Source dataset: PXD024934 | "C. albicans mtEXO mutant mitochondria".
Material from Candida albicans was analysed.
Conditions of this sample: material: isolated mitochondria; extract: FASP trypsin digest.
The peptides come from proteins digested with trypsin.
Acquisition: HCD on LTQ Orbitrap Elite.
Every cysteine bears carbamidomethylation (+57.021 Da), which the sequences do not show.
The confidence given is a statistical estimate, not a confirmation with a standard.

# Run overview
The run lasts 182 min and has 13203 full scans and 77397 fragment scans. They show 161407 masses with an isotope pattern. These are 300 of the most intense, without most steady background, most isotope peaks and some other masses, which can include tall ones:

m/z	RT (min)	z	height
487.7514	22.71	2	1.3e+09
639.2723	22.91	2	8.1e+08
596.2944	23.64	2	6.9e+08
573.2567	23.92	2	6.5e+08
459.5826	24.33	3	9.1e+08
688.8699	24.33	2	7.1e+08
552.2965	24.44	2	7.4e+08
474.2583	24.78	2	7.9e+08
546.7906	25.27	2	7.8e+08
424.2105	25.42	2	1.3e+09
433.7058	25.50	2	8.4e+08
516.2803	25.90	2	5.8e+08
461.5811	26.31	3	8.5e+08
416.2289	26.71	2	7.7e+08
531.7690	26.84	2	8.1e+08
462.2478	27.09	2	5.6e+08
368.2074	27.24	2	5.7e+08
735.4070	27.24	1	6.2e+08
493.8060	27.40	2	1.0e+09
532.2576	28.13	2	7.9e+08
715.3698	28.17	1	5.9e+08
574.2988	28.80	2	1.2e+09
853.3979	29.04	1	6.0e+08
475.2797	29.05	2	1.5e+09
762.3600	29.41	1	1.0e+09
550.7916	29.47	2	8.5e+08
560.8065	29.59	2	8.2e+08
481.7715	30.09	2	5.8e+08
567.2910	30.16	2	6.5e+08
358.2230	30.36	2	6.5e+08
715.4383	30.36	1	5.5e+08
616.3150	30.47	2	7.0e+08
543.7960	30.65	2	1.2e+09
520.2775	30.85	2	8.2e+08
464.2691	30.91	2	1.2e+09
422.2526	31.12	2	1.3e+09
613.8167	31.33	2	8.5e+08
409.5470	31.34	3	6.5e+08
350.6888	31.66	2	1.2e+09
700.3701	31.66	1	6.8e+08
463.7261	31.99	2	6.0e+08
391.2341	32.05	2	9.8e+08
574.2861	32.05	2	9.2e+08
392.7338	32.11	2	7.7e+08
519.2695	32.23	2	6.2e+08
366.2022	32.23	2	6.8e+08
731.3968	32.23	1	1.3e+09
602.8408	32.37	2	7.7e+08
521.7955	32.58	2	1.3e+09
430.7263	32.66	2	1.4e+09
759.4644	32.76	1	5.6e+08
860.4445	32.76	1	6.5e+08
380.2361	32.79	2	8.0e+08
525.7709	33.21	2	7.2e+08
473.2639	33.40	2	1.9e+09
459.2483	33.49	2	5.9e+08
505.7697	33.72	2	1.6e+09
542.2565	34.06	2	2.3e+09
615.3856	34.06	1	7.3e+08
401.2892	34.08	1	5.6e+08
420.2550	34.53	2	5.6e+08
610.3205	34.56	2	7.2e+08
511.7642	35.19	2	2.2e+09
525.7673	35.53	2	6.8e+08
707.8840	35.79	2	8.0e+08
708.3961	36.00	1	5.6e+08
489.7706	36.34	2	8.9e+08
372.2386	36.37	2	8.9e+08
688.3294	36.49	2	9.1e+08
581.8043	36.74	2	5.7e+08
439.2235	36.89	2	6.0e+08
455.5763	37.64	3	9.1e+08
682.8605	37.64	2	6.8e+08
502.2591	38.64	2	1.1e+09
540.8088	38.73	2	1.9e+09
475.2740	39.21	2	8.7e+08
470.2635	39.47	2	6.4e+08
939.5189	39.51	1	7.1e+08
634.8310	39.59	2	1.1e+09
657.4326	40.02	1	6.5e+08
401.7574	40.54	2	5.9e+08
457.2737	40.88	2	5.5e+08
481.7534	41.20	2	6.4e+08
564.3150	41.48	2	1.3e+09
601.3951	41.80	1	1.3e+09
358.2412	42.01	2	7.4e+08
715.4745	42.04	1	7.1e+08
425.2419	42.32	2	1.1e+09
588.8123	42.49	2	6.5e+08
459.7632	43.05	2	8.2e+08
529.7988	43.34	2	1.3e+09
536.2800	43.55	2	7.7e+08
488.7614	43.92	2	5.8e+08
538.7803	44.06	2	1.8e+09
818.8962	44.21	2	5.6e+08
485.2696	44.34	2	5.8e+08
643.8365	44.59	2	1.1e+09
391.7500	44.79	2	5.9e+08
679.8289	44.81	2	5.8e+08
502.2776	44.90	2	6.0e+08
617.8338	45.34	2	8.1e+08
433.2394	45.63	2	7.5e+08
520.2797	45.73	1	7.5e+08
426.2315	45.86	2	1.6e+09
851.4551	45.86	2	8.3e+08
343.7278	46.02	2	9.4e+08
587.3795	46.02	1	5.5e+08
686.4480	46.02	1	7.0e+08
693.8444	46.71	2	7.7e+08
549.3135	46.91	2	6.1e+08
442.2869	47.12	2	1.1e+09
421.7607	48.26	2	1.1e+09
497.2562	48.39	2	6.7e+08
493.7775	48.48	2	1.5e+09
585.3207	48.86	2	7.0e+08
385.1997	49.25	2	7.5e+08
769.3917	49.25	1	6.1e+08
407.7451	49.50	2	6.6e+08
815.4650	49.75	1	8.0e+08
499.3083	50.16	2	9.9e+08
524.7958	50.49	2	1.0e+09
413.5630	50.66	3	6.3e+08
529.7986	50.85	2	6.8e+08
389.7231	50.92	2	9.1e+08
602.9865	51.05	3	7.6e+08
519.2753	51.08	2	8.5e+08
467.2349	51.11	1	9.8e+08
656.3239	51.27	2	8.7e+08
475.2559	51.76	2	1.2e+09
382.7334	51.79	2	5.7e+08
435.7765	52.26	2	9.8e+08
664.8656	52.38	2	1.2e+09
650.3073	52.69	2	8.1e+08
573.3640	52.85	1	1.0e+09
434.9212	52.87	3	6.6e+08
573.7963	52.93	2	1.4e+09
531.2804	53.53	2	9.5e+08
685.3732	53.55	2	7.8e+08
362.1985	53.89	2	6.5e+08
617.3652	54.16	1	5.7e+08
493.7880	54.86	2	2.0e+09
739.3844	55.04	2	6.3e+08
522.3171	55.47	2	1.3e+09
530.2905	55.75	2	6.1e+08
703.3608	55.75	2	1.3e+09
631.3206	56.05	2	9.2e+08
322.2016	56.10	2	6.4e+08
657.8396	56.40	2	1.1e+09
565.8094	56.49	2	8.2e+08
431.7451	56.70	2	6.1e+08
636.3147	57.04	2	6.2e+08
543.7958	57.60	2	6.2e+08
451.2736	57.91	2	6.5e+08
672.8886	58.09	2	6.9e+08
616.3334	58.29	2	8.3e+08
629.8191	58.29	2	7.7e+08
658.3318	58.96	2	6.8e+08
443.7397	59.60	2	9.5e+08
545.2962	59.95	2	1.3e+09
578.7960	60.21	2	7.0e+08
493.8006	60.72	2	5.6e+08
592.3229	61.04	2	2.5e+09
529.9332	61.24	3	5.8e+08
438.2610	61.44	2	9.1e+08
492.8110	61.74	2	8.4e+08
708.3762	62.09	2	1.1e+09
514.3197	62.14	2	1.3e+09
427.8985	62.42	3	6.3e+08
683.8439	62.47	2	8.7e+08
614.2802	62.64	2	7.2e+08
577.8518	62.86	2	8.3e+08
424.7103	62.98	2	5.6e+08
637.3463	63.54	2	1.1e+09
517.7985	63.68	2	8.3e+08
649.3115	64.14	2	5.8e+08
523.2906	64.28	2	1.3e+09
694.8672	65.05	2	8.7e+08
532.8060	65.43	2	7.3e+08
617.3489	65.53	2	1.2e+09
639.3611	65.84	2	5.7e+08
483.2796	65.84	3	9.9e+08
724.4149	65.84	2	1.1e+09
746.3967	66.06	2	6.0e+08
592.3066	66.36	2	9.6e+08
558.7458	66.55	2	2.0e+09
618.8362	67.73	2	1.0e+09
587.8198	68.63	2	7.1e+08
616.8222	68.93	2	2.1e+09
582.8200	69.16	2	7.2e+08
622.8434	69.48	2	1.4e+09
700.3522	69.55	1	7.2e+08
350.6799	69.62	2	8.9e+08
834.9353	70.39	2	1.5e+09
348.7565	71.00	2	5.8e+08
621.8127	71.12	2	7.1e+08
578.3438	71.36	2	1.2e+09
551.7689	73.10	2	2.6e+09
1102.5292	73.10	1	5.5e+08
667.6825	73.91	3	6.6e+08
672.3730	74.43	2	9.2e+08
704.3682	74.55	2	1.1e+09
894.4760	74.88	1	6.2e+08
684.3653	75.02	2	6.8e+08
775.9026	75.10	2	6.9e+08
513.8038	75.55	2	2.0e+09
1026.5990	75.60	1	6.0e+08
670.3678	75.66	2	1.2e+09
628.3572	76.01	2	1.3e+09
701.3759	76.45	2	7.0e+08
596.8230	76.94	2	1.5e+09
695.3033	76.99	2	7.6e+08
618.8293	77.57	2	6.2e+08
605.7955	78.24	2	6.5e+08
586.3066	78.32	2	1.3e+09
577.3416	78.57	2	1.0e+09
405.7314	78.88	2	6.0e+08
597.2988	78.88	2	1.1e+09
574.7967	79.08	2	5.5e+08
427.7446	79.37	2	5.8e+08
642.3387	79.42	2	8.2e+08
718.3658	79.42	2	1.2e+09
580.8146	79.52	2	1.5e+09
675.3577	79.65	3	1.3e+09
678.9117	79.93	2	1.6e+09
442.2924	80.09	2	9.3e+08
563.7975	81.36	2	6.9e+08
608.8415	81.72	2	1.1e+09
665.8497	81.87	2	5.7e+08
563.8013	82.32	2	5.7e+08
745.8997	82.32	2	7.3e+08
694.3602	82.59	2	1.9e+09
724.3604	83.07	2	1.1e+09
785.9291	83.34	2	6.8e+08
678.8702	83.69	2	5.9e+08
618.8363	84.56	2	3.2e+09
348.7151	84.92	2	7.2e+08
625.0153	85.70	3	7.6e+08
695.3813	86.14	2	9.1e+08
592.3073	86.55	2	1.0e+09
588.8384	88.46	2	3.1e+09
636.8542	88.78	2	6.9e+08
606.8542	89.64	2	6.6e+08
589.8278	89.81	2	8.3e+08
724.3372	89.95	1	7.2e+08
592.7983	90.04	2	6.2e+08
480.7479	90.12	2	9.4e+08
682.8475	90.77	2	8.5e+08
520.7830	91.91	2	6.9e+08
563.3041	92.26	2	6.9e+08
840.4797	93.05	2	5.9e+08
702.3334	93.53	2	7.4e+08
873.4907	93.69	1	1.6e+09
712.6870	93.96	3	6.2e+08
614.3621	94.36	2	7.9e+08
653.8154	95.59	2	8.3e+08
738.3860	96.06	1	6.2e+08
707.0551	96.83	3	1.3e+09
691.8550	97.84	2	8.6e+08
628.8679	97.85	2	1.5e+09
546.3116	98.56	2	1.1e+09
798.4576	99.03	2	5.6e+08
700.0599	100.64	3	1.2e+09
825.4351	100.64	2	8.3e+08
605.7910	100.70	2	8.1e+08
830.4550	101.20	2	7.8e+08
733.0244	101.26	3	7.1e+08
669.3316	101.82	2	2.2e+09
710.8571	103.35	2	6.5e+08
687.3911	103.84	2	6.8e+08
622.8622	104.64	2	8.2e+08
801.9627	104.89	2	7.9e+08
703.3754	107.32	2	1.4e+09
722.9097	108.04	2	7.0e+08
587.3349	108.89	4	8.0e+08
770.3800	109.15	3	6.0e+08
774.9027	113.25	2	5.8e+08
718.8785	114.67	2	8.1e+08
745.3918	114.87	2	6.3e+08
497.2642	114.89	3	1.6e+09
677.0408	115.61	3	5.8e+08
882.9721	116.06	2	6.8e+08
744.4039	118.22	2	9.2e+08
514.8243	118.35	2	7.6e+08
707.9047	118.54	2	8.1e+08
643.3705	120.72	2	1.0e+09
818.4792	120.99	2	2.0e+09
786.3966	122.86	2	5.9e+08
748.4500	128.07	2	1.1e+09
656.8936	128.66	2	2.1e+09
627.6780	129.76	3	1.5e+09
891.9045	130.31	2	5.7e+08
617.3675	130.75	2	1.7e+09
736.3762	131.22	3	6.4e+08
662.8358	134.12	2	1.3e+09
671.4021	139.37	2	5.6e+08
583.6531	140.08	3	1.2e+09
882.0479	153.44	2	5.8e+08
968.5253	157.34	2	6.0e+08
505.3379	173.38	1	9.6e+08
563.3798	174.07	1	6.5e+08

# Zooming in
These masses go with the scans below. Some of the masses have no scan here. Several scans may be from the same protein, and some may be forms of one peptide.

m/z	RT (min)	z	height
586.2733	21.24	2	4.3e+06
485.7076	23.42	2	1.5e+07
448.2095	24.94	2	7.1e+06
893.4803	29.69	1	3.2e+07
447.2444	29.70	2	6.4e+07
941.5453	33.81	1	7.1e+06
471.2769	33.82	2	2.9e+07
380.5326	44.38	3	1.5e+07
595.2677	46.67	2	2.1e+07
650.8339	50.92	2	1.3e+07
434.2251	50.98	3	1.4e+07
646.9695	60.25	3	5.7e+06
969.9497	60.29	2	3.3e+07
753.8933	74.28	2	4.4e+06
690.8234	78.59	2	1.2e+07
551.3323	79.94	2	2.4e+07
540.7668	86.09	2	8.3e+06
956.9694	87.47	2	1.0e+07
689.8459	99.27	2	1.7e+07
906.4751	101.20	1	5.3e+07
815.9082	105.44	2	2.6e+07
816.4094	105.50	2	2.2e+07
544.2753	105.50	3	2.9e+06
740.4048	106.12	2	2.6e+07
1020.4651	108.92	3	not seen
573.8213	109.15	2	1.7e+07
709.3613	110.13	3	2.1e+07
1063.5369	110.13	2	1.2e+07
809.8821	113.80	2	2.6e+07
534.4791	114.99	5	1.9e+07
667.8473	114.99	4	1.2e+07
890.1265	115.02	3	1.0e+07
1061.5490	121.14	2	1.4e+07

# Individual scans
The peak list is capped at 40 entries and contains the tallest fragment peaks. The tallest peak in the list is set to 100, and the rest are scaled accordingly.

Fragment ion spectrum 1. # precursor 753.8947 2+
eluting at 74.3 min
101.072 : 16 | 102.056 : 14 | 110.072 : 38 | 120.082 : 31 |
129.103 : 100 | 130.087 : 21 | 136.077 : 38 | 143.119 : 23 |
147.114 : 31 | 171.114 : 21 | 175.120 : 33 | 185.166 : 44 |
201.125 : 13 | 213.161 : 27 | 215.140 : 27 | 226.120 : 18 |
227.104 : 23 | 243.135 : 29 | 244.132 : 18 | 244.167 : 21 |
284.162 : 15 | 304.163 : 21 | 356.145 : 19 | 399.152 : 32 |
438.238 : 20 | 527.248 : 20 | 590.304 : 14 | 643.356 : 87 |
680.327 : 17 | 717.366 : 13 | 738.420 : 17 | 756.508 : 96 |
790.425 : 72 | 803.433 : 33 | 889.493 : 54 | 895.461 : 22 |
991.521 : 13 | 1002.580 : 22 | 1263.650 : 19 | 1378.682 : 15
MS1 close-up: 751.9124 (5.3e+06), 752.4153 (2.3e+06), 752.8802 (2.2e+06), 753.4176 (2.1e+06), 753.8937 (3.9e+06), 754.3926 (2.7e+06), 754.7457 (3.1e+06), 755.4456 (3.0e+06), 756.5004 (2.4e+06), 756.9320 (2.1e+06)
Likeliest peptide: KDTCLVFPGSGLGR, confident
Protein: Uncharacterized protein (CAALFM_C109520CA, Q5APE9)
Peak identities: [(120.082, "imm. F"), (175.120, "y1"), (226.120, "b2-H2O"), (227.104, "b2-NH3"), (244.132, "b2"), (643.356, "y7"), (717.366, "b6"), (790.425, "y8"), (889.493, "y9"), (1002.580, "y10"), (1263.650, "y12"), (1378.682, "y13")]

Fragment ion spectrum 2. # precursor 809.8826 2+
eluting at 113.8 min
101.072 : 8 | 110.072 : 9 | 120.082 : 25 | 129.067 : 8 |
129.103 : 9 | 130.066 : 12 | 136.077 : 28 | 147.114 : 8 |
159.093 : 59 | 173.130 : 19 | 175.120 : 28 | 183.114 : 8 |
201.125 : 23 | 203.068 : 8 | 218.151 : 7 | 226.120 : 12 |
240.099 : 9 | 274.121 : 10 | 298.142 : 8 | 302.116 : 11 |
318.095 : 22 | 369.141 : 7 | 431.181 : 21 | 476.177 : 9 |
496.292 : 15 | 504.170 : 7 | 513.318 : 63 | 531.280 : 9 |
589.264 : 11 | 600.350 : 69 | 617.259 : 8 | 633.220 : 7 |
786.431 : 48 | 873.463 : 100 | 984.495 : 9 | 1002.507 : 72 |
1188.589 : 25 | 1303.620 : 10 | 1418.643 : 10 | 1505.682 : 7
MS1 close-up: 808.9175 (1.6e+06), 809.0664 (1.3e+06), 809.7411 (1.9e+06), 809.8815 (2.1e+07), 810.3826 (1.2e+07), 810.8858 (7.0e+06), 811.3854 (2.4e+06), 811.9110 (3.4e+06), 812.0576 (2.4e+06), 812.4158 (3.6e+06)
Likeliest peptide: LSDDWESWSPQIR, confident
Protein: I-AAA protease (YME1, A0A1D8PME0)
Peak identities: [(101.072, "imm. Q"), (159.093, "imm. W"), (173.130, "a2"), (175.120, "y1"), (183.114, "b2-H2O"), (201.125, "b2"), (203.068, "int(SD)"), (226.120, "int(PQ)"), (274.121, "int(SW)"), (298.142, "b3-H2O"), (302.116, "int(DW)"), (318.095, "int(SDD)"), (431.181, "b4"), (496.292, "y4-NH3"), (513.318, "y4"), (589.264, "a5"), (600.350, "y5"), (617.259, "b5"), (786.431, "y6"), (873.463, "y7"), (984.495, "y8-H2O"), (1002.507, "y8"), (1188.589, "y9"), (1303.620, "y10"), (1418.643, "y11"), (1505.682, "y12")]

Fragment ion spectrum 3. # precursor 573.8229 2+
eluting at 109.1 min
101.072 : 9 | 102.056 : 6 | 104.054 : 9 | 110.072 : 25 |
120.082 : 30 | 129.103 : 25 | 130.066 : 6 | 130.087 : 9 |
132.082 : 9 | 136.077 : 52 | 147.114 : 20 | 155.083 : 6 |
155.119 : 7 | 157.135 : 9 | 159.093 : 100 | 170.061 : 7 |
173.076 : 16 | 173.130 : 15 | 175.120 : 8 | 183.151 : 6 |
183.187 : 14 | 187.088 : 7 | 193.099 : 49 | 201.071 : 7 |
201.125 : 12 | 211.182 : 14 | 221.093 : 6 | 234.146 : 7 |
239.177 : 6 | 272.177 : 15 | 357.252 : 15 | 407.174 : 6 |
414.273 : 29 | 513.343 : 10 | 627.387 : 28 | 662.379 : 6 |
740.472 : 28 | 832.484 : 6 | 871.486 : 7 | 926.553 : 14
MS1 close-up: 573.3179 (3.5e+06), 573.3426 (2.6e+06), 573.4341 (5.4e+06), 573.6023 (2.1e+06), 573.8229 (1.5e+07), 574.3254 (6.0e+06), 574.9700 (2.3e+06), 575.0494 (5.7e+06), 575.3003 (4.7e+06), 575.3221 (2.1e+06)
Likeliest peptide: GYWINVGPLK, confident
Protein: Uncharacterized protein (CAALFM_C109520CA, Q5APE9)
Peak identities: [(129.103, "y1-H2O"), (130.087, "y1-NH3"), (136.077, "imm. Y"), (147.114, "y1"), (155.083, "int(GP)"), (159.093, "imm. W"), (193.099, "a2"), (221.093, "b2"), (357.252, "y3"), (407.174, "b3"), (414.273, "y4"), (513.343, "y5"), (627.387, "y6"), (740.472, "y7"), (926.553, "y8")]

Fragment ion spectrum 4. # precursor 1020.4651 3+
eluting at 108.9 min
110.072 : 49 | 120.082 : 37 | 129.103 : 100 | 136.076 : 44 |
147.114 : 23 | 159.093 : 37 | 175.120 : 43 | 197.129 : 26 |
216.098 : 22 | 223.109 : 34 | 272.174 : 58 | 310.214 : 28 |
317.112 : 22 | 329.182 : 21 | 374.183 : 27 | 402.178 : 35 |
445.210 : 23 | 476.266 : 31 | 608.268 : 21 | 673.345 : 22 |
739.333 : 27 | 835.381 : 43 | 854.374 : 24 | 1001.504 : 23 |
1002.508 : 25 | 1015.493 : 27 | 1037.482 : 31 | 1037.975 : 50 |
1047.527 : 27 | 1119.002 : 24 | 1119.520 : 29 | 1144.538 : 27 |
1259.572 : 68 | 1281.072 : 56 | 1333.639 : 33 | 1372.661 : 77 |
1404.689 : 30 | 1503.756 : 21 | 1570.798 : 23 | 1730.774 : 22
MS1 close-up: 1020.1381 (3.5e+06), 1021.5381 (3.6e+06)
Likeliest peptide: SDKNYTLYPFVHTCSDFYSTESQ[Deamidated]LR, doubtful; else SDKNYTLYPFVHTCSDFYSTESQLR isolated at M+1, doubtful; else PKEASSPECYTTSTSSNEISEKPGMWR, doubtful
Protein: Uncharacterized protein (CAALFM_C109520CA, Q5APE9), if the peptide is right
Peak identities, assuming the first: [(110.072, "imm. H"), (120.082, "imm. F"), (136.076, "imm. Y"), (175.120, "y1"), (223.109, "b4++"), (445.210, "b4"), (608.268, "b5"), (1037.975, "y17++"), (1119.520, "y18++")]

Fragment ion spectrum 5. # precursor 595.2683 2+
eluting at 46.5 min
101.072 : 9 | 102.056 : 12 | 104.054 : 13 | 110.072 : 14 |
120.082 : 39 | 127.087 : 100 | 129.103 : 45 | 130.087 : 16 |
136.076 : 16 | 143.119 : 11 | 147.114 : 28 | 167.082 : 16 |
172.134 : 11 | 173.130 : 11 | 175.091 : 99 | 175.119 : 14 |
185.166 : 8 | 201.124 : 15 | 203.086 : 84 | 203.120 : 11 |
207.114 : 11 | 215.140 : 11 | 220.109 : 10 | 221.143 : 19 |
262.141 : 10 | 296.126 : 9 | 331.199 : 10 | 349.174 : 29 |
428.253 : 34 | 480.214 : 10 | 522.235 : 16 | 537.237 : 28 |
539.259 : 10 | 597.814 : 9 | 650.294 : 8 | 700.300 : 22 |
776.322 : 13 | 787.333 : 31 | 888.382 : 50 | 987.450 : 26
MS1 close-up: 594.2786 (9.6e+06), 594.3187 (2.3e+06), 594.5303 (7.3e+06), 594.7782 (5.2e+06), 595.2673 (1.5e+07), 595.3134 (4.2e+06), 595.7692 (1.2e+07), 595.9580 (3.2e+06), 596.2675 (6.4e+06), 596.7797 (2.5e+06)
Likeliest peptide: AMVTSYGMSDK, confident
Protein: I-AAA protease (YME1, A0A1D8PME0)
Peak identities: [(104.054, "imm. M"), (129.103, "y1-H2O"), (130.087, "y1-NH3"), (136.076, "imm. Y"), (147.114, "y1"), (173.130, "int(VT-CO)"), (175.091, "a2"), (201.124, "int(VT)"), (203.086, "b2"), (262.141, "y2"), (349.174, "y3"), (480.214, "y4"), (537.237, "y5"), (700.300, "y6"), (787.333, "y7"), (888.382, "y8"), (987.450, "y9")]

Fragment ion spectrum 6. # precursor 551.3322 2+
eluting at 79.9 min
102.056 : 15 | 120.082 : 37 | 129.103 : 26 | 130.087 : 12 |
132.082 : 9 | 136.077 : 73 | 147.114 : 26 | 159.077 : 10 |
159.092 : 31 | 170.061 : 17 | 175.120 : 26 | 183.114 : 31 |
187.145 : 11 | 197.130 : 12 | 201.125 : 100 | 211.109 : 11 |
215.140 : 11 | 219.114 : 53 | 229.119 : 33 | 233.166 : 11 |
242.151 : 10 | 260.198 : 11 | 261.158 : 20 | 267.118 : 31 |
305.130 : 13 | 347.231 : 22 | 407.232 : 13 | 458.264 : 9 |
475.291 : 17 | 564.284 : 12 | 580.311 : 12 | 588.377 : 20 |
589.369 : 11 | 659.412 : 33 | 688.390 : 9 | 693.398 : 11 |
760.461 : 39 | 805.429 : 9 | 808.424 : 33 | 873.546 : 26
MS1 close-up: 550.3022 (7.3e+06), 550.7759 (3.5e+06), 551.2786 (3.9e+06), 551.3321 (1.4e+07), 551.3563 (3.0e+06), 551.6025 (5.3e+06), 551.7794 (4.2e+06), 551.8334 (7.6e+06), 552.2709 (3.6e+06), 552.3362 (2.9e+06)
Likeliest peptide: EVLTAIQSLK, confident
Protein: Uncharacterized protein (CAALFM_C109520CA, Q5APE9)
Peak identities: [(102.056, "a1"), (129.103, "y1-H2O"), (130.087, "y1-NH3"), (147.114, "y1"), (187.145, "int(LT-CO)"), (197.130, "int(LT-H2O)"), (201.125, "a2"), (211.109, "b2-H2O"), (215.140, "int(LT)"), (229.119, "b2"), (242.151, "int(IQ)"), (260.198, "y2"), (347.231, "y3"), (458.264, "y4-NH3"), (475.291, "y4"), (588.377, "y5"), (659.412, "y6"), (760.461, "y7"), (873.546, "y8")]

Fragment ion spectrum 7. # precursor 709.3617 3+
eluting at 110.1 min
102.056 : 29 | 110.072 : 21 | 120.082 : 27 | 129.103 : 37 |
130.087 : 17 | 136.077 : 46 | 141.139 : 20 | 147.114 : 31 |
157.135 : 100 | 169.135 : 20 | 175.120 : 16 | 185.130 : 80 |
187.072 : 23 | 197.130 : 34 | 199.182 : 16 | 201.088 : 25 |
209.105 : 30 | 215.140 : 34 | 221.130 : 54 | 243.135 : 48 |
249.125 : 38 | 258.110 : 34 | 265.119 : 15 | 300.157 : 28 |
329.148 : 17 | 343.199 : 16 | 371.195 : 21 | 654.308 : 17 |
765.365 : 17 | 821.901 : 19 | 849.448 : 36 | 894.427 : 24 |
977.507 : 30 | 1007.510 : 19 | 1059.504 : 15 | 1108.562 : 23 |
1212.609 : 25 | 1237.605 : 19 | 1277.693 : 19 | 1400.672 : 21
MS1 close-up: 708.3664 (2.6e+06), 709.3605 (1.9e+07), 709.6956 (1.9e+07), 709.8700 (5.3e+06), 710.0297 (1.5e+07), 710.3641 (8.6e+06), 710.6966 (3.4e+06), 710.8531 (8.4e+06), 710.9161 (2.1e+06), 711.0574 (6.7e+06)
Likeliest peptide: LAEGLLEYETLTKEEMEK, confident
Protein: I-AAA protease (YME1, A0A1D8PME0)
Peak identities: [(102.056, "imm. E"), (129.103, "y1-H2O"), (130.087, "y1-NH3"), (136.077, "imm. Y"), (147.114, "y1"), (157.135, "a2"), (185.130, "b2"), (258.110, "int(AEG)"), (300.157, "int(EGL)"), (343.199, "a4"), (371.195, "b4"), (765.365, "y12++"), (821.901, "y13++"), (894.427, "y7"), (1007.510, "y8"), (1108.562, "y9"), (1237.605, "y10"), (1400.672, "y11")]

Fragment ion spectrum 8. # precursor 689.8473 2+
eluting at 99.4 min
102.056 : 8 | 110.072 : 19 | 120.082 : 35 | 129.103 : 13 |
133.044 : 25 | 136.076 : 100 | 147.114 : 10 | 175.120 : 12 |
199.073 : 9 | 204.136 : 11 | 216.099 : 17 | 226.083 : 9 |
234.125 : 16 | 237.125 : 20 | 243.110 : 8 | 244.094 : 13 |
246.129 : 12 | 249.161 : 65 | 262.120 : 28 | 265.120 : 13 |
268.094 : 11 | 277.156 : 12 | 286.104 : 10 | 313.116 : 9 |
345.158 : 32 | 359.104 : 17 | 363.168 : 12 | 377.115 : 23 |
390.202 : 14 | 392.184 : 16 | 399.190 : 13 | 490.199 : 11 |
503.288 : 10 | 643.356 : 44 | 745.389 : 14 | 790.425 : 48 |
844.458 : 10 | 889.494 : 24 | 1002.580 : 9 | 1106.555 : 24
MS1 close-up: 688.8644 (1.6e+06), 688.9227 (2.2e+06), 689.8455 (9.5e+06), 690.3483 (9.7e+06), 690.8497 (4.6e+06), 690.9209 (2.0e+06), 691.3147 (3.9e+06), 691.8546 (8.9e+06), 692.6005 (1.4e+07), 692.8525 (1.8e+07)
Compared with scan 1, this peptide measures about 128.09 Da lighter. Shared peaks include scan 1's y1, y7, y8, y9 and y10.
Likeliest peptide: DTCLVFPGSGLGR, fairly confident
Protein: Uncharacterized protein (CAALFM_C109520CA, Q5APE9)
Peak identities: [(120.082, "imm. F"), (133.044, "imm. C(cam)"), (175.120, "y1"), (199.073, "b2-H2O"), (359.104, "b3-H2O"), (377.115, "b3"), (490.199, "b4"), (643.356, "y7"), (790.425, "y8"), (889.494, "y9"), (1002.580, "y10")]

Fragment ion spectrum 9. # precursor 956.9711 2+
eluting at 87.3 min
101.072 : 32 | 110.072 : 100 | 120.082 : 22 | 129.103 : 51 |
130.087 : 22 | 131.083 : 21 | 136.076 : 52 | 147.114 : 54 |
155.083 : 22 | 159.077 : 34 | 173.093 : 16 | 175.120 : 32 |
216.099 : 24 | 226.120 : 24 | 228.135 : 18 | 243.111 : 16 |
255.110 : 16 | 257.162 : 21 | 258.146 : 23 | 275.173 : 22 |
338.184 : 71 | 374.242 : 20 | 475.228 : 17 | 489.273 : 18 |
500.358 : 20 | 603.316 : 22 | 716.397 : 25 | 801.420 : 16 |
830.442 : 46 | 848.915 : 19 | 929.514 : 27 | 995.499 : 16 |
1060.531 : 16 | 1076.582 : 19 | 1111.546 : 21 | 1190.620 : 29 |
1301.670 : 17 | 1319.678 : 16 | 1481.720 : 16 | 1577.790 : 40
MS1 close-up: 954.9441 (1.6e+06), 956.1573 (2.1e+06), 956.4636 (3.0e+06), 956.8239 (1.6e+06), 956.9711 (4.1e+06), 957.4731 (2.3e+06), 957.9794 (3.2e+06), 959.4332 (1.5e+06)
Likeliest peptide: SAGTNYQNFVNLNDVQK isolated at M+1, fairly confident
Protein: Uncharacterized protein (CAALFM_C109520CA, Q5APE9)
Peak identities: [(101.072, "imm. Q"), (120.082, "imm. F"), (129.103, "y1-H2O"), (130.087, "y1-NH3"), (131.083, "a2"), (136.076, "imm. Y"), (147.114, "y1"), (159.077, "b2"), (216.099, "b3"), (228.135, "int(NL)"), (243.111, "int(QN)"), (257.162, "y2-H2O"), (258.146, "y2-NH3"), (275.173, "y2"), (374.242, "y3"), (489.273, "y4"), (603.316, "y5"), (716.397, "y6"), (830.442, "y7"), (848.915, "y14++"), (929.514, "y8"), (1076.582, "y9"), (1190.620, "y10"), (1301.670, "y11-NH3"), (1577.790, "y13-H2O")]

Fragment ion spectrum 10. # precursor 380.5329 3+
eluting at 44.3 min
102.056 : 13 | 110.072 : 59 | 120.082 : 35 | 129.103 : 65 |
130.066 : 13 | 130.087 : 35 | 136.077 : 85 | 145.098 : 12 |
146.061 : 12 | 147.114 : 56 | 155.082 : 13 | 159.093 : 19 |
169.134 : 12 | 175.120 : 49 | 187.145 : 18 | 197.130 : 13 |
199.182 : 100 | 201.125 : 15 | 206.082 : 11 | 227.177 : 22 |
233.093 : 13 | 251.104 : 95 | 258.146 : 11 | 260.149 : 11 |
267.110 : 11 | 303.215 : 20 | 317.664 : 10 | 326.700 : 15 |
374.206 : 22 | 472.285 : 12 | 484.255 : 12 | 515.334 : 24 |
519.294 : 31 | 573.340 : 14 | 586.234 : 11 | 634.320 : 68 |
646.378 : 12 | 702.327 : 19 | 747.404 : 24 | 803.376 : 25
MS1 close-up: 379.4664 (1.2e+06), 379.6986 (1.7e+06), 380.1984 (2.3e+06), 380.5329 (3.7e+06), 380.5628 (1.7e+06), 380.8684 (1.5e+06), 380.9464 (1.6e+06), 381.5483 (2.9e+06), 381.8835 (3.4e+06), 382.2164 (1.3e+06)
Likeliest peptide: DYLLDSEKR isolated at M+1, confident
Protein: I-AAA protease (YME1, A0A1D8PME0)
Peak identities: [(102.056, "imm. E"), (136.077, "imm. Y"), (175.120, "y1"), (251.104, "a2"), (260.149, "y4++"), (303.215, "y2"), (317.664, "y5++"), (374.206, "y6++"), (519.294, "y4"), (634.320, "y5"), (747.404, "y6")]

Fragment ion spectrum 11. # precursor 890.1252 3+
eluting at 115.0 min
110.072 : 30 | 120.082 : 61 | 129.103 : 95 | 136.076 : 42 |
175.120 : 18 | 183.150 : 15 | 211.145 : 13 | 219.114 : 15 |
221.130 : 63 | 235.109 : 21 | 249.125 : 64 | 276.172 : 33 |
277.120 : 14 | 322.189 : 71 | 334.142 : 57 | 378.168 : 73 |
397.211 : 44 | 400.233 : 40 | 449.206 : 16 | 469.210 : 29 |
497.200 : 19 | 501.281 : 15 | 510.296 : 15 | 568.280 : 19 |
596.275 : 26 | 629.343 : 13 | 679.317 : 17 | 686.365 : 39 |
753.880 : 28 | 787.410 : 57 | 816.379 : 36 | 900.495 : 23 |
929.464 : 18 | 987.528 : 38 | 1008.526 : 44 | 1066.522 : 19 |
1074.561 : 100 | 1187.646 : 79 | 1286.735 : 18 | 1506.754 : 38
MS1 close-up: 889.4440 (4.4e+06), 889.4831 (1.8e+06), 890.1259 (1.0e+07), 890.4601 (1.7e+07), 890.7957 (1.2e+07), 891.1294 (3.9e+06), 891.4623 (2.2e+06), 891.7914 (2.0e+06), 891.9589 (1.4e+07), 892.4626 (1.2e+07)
Likeliest peptide: TFEFKPLGEIPETLHIHNQDFR, confident
Protein: Uncharacterized protein (CAALFM_C109520CA, Q5APE9)
Peak identities: [(110.072, "imm. H"), (120.082, "imm. F"), (175.120, "y1"), (183.150, "int(PL-CO)"), (211.145, "int(PL)"), (219.114, "y3++"), (221.130, "a2"), (249.125, "b2"), (276.172, "int(FK)"), (277.120, "int(FE)"), (322.189, "y2"), (378.168, "b3"), (397.211, "int(PLGE)"), (510.296, "int(PLGEI)"), (679.317, "y5"), (753.880, "y12++"), (816.379, "y6"), (929.464, "y7"), (1008.526, "y17++"), (1066.522, "y8"), (1506.754, "y12")]

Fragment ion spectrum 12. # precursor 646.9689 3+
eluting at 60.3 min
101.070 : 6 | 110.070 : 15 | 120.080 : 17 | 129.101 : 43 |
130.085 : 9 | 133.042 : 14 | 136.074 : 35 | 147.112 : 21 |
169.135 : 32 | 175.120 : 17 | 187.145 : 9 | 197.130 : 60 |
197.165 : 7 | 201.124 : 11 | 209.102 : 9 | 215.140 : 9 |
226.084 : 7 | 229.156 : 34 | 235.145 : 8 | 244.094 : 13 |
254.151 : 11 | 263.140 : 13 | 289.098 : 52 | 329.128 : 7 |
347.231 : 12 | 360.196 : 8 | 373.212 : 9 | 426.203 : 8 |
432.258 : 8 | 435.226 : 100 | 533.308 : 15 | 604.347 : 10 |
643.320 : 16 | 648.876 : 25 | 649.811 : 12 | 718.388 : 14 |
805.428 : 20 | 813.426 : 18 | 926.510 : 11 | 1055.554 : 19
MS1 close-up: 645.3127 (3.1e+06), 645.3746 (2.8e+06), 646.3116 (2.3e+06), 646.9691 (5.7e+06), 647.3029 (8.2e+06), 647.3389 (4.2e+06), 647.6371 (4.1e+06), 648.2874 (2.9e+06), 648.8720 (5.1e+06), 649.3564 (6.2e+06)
Likeliest peptide: ENVTSGCASDLSNATSVAR, fairly confident
Protein: I-AAA protease (YME1, A0A1D8PME0)
Peak identities: [(175.120, "y1"), (226.084, "b2-H2O"), (244.094, "b2"), (426.203, "b4-H2O"), (432.258, "y4"), (533.308, "y5"), (604.347, "y6"), (718.388, "y7"), (805.428, "y8")]

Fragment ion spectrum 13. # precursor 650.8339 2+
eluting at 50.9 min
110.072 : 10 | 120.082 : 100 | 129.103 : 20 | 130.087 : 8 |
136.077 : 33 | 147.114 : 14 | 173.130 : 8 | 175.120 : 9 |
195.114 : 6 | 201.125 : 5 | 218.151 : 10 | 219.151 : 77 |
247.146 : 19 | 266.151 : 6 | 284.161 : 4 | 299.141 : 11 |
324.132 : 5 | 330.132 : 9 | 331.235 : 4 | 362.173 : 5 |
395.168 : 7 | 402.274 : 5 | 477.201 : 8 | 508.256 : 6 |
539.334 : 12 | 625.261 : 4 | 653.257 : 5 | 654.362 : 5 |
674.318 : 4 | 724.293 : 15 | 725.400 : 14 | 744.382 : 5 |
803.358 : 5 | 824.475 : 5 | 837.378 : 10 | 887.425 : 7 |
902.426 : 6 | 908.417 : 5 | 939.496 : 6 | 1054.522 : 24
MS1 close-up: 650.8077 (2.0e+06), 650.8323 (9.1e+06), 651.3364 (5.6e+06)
Likeliest peptide: FVDDVADHAIAK, confident
Protein: Uncharacterized protein (CAALFM_C109520CA, Q5APE9)
Peak identities: [(110.072, "imm. H"), (120.082, "imm. F"), (129.103, "y1-H2O"), (130.087, "y1-NH3"), (147.114, "y1"), (201.125, "y2-NH3"), (218.151, "y2"), (219.151, "a2"), (247.146, "b2"), (324.132, "int(ADH)"), (330.132, "int(VDD)"), (331.235, "y3"), (362.173, "b3"), (395.168, "int(ADHA)"), (402.274, "y4"), (477.201, "b4"), (539.334, "y5"), (654.362, "y6"), (725.400, "y7"), (824.475, "y8"), (939.496, "y9"), (1054.522, "y10")]

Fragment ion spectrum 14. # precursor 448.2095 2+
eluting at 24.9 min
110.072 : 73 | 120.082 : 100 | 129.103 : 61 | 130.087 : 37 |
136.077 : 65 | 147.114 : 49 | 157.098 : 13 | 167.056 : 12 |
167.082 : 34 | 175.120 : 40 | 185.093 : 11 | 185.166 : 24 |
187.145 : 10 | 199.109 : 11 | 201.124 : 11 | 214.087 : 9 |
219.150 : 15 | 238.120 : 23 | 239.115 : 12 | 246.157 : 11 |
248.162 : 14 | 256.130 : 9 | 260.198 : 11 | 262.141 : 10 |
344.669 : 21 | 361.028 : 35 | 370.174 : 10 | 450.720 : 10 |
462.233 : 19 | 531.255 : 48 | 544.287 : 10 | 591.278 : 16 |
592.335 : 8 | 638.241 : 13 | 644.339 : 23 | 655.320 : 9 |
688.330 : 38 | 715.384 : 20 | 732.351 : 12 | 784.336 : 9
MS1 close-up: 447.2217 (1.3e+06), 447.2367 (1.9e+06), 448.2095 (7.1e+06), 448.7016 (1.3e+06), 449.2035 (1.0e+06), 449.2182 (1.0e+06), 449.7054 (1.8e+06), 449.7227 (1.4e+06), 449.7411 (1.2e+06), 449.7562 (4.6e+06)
Likeliest peptide: LDVCM[Oxidation]GGK, tentative
Protein: I-AAA protease (YME1, A0A1D8PME0), if the peptide is right
Peak identities: [(129.103, "y1-H2O"), (130.087, "y1-NH3"), (147.114, "y1"), (201.124, "a2")]

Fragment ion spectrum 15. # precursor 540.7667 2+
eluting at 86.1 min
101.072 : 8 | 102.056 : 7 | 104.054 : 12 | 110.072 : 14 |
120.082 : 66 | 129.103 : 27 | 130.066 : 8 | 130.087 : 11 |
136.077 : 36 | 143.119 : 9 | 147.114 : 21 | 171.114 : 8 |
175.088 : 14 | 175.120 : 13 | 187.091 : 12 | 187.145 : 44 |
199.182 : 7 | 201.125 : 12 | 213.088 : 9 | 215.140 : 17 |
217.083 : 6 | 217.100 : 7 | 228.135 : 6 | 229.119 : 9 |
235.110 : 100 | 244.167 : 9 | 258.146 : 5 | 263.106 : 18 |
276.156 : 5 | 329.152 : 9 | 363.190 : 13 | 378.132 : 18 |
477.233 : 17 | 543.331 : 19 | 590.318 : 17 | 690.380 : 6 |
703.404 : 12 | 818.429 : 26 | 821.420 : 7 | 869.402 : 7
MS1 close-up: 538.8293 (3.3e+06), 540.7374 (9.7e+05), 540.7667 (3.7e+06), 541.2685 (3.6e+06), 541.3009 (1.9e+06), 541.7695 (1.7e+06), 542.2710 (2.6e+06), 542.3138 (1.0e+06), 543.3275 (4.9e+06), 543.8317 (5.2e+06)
Likeliest peptide: DFDLLNSEK, confident
Protein: Uncharacterized protein (CAALFM_C109520CA, Q5APE9)
Peak identities: [(102.056, "imm. E"), (120.082, "imm. F"), (129.103, "y1-H2O"), (130.087, "y1-NH3"), (147.114, "y1"), (201.125, "int(DL-CO)"), (217.083, "int(SE)"), (228.135, "int(LN)"), (229.119, "int(DL)"), (235.110, "a2"), (258.146, "y2-H2O"), (263.106, "b2"), (276.156, "y2"), (363.190, "y3"), (378.132, "b3"), (477.233, "y4"), (590.318, "y5"), (703.404, "y6"), (818.429, "y7")]

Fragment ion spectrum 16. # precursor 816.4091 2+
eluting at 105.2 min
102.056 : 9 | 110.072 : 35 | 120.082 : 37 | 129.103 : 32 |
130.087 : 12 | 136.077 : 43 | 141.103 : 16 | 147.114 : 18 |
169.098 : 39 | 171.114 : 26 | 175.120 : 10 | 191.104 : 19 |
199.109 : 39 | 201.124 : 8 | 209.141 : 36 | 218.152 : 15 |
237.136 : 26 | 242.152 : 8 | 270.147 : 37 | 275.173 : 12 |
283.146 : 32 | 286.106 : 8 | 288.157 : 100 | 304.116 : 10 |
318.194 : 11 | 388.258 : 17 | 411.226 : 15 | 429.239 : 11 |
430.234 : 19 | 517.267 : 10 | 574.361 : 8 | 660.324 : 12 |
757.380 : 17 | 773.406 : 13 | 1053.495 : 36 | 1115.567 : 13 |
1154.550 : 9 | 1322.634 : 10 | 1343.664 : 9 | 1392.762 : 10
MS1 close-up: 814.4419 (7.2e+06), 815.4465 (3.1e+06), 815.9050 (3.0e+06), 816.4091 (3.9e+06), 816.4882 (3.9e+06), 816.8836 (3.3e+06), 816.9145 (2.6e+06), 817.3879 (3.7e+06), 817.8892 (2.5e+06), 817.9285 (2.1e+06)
Likeliest peptide: SSEIKDILNDPMPTA isolated at M+1, fairly confident
Protein: I-AAA protease (YME1, A0A1D8PME0)
Peak identities: [(102.056, "imm. E"), (191.104, "y2"), (270.147, "y3-H2O"), (286.106, "b3-H2O"), (288.157, "y3"), (304.116, "b3"), (660.324, "b6"), (773.406, "b7"), (1115.567, "b10"), (1343.664, "b12")]

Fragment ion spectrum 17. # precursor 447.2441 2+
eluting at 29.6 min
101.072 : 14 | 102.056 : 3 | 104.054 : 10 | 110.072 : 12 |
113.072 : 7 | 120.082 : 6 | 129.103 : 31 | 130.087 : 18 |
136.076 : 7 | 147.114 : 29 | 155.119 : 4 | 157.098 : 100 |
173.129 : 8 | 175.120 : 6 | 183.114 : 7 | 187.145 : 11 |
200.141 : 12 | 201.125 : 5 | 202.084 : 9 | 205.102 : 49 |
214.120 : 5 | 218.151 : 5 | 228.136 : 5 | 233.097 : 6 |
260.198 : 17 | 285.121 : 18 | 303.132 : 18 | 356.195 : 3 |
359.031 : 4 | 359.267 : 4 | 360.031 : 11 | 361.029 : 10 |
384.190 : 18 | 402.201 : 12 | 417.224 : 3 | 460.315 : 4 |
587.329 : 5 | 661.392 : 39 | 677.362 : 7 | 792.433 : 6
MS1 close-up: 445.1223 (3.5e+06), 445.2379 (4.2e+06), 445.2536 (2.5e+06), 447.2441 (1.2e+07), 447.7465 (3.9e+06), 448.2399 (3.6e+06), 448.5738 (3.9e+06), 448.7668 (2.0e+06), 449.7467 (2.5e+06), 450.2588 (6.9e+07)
Likeliest peptide: TMSNTVIK, confident
Protein: I-AAA protease (YME1, A0A1D8PME0)
Peak identities: [(104.054, "imm. M"), (129.103, "y1-H2O"), (130.087, "y1-NH3"), (147.114, "y1"), (205.102, "a2"), (233.097, "b2"), (260.198, "y2"), (285.121, "int(SNT-H2O)"), (303.132, "int(SNT)"), (359.267, "y3"), (402.201, "int(SNTV)"), (460.315, "y4"), (661.392, "y6"), (792.433, "y7")]

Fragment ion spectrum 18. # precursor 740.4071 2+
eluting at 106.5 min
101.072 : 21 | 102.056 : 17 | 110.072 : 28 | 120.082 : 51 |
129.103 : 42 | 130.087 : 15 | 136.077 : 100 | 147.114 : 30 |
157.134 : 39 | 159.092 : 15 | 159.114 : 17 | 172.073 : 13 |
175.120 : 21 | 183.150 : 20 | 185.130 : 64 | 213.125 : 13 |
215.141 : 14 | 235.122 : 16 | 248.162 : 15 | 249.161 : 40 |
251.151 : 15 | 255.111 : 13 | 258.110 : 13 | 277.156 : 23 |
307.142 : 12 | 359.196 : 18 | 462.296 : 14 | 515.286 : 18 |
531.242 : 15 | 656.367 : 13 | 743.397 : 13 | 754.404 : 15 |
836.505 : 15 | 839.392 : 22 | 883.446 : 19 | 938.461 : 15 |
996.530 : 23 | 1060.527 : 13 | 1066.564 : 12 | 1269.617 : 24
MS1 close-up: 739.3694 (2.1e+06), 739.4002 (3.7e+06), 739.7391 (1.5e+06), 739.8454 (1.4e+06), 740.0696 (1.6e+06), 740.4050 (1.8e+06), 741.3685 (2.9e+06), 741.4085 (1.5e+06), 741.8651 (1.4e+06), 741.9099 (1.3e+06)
Compared with scan 7, this peptide measures about 646.26 Da lighter. The peaks in common include that scan's b2 and y1. Moved by the same mass: scan 7's y7 to 248.162 (y2 here), y9 to 462.296 (y4 here), y11 to 754.404 (y6 here).
Likeliest peptide: LAEGLLEYETLTK, confident
Protein: I-AAA protease (YME1, A0A1D8PME0)
Peak identities: [(102.056, "imm. E"), (129.103, "y1-H2O"), (130.087, "y1-NH3"), (136.077, "imm. Y"), (147.114, "y1"), (157.134, "a2"), (185.130, "b2"), (248.162, "y2"), (258.110, "int(AEG)"), (462.296, "y4"), (754.404, "y6"), (883.446, "y7"), (996.530, "y8")]

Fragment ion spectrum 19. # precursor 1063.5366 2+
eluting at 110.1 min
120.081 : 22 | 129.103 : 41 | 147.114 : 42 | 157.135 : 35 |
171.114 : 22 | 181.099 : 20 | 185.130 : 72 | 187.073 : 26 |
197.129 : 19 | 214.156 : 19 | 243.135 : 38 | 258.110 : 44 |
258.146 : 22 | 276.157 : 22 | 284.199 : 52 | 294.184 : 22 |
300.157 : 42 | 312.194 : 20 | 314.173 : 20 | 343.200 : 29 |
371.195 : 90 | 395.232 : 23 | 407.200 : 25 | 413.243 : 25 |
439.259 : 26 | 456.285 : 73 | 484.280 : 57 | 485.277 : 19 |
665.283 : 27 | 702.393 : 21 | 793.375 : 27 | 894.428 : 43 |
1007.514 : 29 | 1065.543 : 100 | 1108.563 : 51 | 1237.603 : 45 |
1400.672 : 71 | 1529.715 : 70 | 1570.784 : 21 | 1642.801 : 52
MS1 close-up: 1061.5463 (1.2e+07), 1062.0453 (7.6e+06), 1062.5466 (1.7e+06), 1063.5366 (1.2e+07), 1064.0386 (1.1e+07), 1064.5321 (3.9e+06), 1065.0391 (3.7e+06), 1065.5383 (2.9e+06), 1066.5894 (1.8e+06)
Same neutral mass as scan 7, at another charge and at about the same time. Shared peaks include scan 7's b2, b4, y1, y7, y8, y9, y10 and y11.
Likeliest peptide: LAEGLLEYETLTKEEMEK, confident
Protein: I-AAA protease (YME1, A0A1D8PME0)
Peak identities: [(129.103, "y1-H2O"), (147.114, "y1"), (157.135, "a2"), (171.114, "int(GL)"), (185.130, "b2"), (187.073, "int(EG)"), (243.135, "int(LE)"), (258.110, "int(AEG)"), (258.146, "y2-H2O"), (276.157, "y2"), (284.199, "int(GLL)"), (300.157, "int(EGL)"), (314.173, "b3"), (343.200, "a4"), (371.195, "b4"), (407.200, "y3"), (413.243, "int(EGLL)"), (456.285, "a5"), (484.280, "b5"), (665.283, "y5"), (793.375, "y6"), (894.428, "y7"), (1007.514, "y8"), (1108.563, "y9"), (1237.603, "y10"), (1400.672, "y11"), (1529.715, "y12"), (1642.801, "y13")]

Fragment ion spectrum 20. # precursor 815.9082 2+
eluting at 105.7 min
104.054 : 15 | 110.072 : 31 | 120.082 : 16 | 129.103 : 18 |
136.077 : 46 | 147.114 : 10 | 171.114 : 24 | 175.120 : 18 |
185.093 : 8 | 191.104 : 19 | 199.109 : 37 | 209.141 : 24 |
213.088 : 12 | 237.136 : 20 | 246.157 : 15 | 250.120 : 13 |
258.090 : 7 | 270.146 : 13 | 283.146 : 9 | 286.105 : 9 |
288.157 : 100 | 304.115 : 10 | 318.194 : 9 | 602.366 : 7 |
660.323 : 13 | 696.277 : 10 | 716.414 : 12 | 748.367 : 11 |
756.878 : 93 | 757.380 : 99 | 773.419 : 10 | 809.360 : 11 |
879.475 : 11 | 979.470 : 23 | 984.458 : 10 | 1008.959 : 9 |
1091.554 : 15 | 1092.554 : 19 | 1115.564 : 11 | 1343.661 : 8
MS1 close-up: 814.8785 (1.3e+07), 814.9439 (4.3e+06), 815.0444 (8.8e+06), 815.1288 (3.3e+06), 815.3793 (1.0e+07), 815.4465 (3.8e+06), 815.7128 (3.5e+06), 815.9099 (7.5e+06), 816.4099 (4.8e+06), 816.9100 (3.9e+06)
Likeliest peptide: SSEIKDILNDPMPTA, fairly confident
Protein: I-AAA protease (YME1, A0A1D8PME0)
Peak identities: [(104.054, "imm. M"), (191.104, "y2"), (270.146, "y3-H2O"), (286.105, "b3-H2O"), (288.157, "y3"), (304.115, "b3"), (660.323, "b6"), (1115.564, "b10"), (1343.661, "b12")]
Further peaks fit a co-eluting peptide: GEGHWEILGIMPCM[Oxidation]DPPRDDTAATVNEAR/4 at m/z 814.38, with y1 175.120, y2 246.157, b6 696.277, b7 809.360, b9 979.470, b10 1092.554

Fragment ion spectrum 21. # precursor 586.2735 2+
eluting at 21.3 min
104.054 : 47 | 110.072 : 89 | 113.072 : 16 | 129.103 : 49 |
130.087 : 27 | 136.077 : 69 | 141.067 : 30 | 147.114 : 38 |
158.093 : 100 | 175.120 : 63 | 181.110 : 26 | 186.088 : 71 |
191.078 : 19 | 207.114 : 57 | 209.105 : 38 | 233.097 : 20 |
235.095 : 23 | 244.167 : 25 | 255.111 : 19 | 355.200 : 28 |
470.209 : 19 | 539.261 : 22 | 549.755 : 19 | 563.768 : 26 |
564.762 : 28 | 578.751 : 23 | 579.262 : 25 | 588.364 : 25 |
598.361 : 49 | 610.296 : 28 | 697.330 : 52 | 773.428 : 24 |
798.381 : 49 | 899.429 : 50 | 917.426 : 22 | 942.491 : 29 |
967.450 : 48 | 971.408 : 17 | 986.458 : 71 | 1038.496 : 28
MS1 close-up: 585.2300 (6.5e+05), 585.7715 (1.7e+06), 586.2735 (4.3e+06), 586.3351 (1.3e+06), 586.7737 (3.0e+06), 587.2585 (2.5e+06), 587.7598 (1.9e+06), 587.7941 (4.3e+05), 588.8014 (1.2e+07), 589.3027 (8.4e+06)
Likeliest peptide: NASTTSASNYR, confident
Protein: Uncharacterized protein (CAALFM_C109520CA, Q5APE9)
Peak identities: [(136.077, "imm. Y"), (158.093, "a2"), (175.120, "y1"), (186.088, "b2"), (255.111, "b3-H2O"), (539.261, "y4"), (610.296, "y5"), (697.330, "y6"), (798.381, "y7"), (899.429, "y8"), (986.458, "y9")]

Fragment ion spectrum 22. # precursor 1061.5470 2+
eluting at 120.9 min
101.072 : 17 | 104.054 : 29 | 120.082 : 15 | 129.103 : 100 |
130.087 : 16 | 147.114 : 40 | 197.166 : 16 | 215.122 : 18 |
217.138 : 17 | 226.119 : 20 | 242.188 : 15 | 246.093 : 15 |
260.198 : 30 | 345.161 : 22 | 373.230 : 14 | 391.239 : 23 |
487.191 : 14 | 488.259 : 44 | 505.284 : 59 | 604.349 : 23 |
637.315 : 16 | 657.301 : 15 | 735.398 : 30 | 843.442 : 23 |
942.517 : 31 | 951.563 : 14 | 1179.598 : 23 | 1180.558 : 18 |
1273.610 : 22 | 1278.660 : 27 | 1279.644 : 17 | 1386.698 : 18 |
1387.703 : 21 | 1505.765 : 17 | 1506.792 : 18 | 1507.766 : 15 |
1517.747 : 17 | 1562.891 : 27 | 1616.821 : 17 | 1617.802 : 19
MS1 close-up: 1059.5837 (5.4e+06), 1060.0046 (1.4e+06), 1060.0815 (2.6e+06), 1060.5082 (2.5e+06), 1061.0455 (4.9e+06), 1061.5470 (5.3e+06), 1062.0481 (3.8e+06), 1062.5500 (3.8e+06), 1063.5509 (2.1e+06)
Likeliest peptide: no peptide assigned
Several fragments fit a peptide of similar m/z: KIMDQGGLVSDEIMVNMIK/2 at m/z 1061.04, with y1 147.114, b2 242.188, y2 260.198, b3 373.230, y3 391.239, y4 505.284, y5 604.349, b8 843.442, b12 1273.610, b13 1386.698, y14 1505.765

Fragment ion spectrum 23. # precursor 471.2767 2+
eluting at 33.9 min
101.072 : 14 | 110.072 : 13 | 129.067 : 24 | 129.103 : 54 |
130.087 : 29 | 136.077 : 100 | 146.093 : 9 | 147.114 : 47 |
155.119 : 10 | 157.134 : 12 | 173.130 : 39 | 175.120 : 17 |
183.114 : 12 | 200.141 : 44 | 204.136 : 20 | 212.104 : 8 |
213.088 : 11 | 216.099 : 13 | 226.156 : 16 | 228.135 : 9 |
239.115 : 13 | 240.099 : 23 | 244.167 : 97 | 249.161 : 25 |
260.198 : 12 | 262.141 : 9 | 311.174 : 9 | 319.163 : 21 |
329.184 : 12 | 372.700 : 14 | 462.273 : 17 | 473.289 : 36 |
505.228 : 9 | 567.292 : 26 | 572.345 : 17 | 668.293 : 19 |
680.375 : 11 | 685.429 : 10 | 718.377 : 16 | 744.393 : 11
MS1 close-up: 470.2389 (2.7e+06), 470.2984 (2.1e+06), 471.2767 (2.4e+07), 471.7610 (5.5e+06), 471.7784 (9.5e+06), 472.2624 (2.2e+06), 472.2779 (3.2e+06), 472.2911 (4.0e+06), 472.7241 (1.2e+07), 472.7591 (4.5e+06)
Likeliest peptide: QQITNIPK, fairly confident
Protein: Uncharacterized protein (CAALFM_C109520CA, Q5APE9)
Peak identities: [(101.072, "a1"), (129.103, "y1-H2O"), (130.087, "y1-NH3"), (147.114, "y1"), (226.156, "y2-H2O"), (239.115, "b2-H2O"), (240.099, "b2-NH3"), (244.167, "y2"), (311.174, "int(ITN-H2O)"), (329.184, "int(ITN)"), (462.273, "parent-H2O++"), (567.292, "b5-H2O"), (572.345, "y5"), (680.375, "b6-H2O"), (685.429, "y6")]

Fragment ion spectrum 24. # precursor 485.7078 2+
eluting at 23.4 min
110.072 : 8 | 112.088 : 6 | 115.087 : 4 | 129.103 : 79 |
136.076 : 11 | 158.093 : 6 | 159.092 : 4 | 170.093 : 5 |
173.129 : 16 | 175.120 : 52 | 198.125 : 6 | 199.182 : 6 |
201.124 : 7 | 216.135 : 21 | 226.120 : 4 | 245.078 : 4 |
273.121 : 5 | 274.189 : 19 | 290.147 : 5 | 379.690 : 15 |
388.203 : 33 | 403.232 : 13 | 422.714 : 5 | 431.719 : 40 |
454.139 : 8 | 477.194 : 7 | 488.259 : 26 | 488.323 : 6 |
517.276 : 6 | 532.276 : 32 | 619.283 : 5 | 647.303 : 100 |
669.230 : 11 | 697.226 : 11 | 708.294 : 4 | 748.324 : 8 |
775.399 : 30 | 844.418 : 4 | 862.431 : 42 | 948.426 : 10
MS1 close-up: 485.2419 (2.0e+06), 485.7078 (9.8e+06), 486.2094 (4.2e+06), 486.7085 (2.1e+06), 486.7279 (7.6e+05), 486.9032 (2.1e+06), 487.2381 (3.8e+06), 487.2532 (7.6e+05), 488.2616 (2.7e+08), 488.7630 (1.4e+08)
Likeliest peptide: NMADNEVR + a sodium ion in place of a proton (+21.982 Da) (site open), fairly confident
Protein: I-AAA protease (YME1, A0A1D8PME0)
Peak identities: [(112.088, "imm. R-NH3"), (158.093, "y1-NH3"), (175.120, "y1"), (274.189, "y2"), (403.232, "y3"), (454.139, "b4"), (477.194, "parent-NH3++"), (517.276, "y4"), (669.230, "a6"), (697.226, "b6"), (708.294, "y6-NH3")]

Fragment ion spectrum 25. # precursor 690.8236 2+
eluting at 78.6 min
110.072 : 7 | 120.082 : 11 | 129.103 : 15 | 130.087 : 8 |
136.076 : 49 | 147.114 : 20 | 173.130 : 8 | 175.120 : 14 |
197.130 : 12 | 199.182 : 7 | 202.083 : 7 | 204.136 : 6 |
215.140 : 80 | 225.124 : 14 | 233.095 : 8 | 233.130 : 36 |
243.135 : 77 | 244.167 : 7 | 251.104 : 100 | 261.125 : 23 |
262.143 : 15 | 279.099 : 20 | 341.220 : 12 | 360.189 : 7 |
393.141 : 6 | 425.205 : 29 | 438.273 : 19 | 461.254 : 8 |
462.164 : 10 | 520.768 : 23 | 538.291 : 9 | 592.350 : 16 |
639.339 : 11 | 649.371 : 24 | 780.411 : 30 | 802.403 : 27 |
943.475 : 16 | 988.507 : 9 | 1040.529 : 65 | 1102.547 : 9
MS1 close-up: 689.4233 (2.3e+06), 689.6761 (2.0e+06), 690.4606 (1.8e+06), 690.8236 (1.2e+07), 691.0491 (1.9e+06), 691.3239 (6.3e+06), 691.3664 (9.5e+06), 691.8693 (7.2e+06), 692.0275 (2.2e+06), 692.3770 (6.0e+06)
Likeliest peptide: DYNSVYTIYDK, confident
Protein: Uncharacterized protein (CAALFM_C109520CA, Q5APE9)
Peak identities: [(129.103, "y1-H2O"), (130.087, "y1-NH3"), (136.076, "imm. Y"), (147.114, "y1"), (251.104, "a2"), (262.143, "y2"), (279.099, "b2"), (393.141, "b3"), (425.205, "y3"), (462.164, "b4-H2O"), (538.291, "y4"), (639.339, "y5"), (802.403, "y6"), (988.507, "y8"), (1102.547, "y9")]
Further peaks fit a co-eluting peptide: ELVPYMGPGPPPK/2 at m/z 691.37, with b2 243.135, y2 244.167, y3 341.220, y4 438.273, y6 592.350, y7 649.371, y8 780.411, y9 943.475, y10 1040.529

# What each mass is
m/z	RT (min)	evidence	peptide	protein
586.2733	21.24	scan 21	NASTTSASNYR	Uncharacterized protein (Q5APE9)
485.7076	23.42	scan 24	NMADNEVR and a sodium ion in place of a proton (+21.982 Da), position not fixed by the fragments	YME1
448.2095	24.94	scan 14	LDVCM[Oxidation]GGK (uncertain)	YME1, if the peptide is right
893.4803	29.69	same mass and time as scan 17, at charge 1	TMSNTVIK	YME1
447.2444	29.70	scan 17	TMSNTVIK	YME1
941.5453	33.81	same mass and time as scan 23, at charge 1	QQITNIPK	Uncharacterized protein (Q5APE9)
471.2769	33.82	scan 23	QQITNIPK	Uncharacterized protein (Q5APE9)
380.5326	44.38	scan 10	DYLLDSEKR isolated at M+1	YME1
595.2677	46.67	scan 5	AMVTSYGMSDK	YME1
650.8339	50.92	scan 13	FVDDVADHAIAK	Uncharacterized protein (Q5APE9)
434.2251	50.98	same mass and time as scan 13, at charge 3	FVDDVADHAIAK	Uncharacterized protein (Q5APE9)
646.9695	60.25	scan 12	ENVTSGCASDLSNATSVAR	YME1
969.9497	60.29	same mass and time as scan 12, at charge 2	ENVTSGCASDLSNATSVAR	YME1
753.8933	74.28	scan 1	KDTCLVFPGSGLGR	Uncharacterized protein (Q5APE9)
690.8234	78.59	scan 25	DYNSVYTIYDK	Uncharacterized protein (Q5APE9)
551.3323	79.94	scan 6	EVLTAIQSLK	Uncharacterized protein (Q5APE9)
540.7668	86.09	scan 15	DFDLLNSEK	Uncharacterized protein (Q5APE9)
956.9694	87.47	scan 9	SAGTNYQNFVNLNDVQK isolated at M+1	Uncharacterized protein (Q5APE9)
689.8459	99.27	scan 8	DTCLVFPGSGLGR	Uncharacterized protein (Q5APE9)
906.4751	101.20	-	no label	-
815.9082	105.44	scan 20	SSEIKDILNDPMPTA	YME1
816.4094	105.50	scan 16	SSEIKDILNDPMPTA isolated at M+1	YME1
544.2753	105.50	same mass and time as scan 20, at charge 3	SSEIKDILNDPMPTA	YME1
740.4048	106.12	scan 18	LAEGLLEYETLTK	YME1
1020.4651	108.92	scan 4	SDKNYTLYPFVHTCSDFYSTESQ[Deamidated]LR (only a guess)	Uncharacterized protein (Q5APE9), if the peptide is right
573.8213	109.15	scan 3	GYWINVGPLK	Uncharacterized protein (Q5APE9)
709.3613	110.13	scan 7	LAEGLLEYETLTKEEMEK	YME1
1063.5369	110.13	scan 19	LAEGLLEYETLTKEEMEK	YME1
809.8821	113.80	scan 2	LSDDWESWSPQIR	YME1
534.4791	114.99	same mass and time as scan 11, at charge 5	TFEFKPLGEIPETLHIHNQDFR	Uncharacterized protein (Q5APE9)
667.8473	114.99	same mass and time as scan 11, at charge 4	TFEFKPLGEIPETLHIHNQDFR	Uncharacterized protein (Q5APE9)
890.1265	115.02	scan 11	TFEFKPLGEIPETLHIHNQDFR	Uncharacterized protein (Q5APE9)
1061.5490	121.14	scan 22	no label	-

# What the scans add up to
- Scans 1, 3, 6, 8, 9, 11, 13, 15, 21, 23 and 25: 11 peptides of Uncharacterized protein (CAALFM_C109520CA, Q5APE9). These scans cover residues 63-87, 89-98, 148-159, 166-174, 176-186, 228-241, 299-320, 367-376 and 401-411 of its 449 residues. Scan 4 may belong here too.
- Scans 2, 5, 7, 10, 12, 16, 17, 18, 19, 20 and 24: 9 peptides of I-AAA protease (YME1, A0A1D8PME0). These scans cover residues 553-582, 588-617, 632-649, 661-668 and 673-687 of its 687 residues. Scan 14 may belong here too.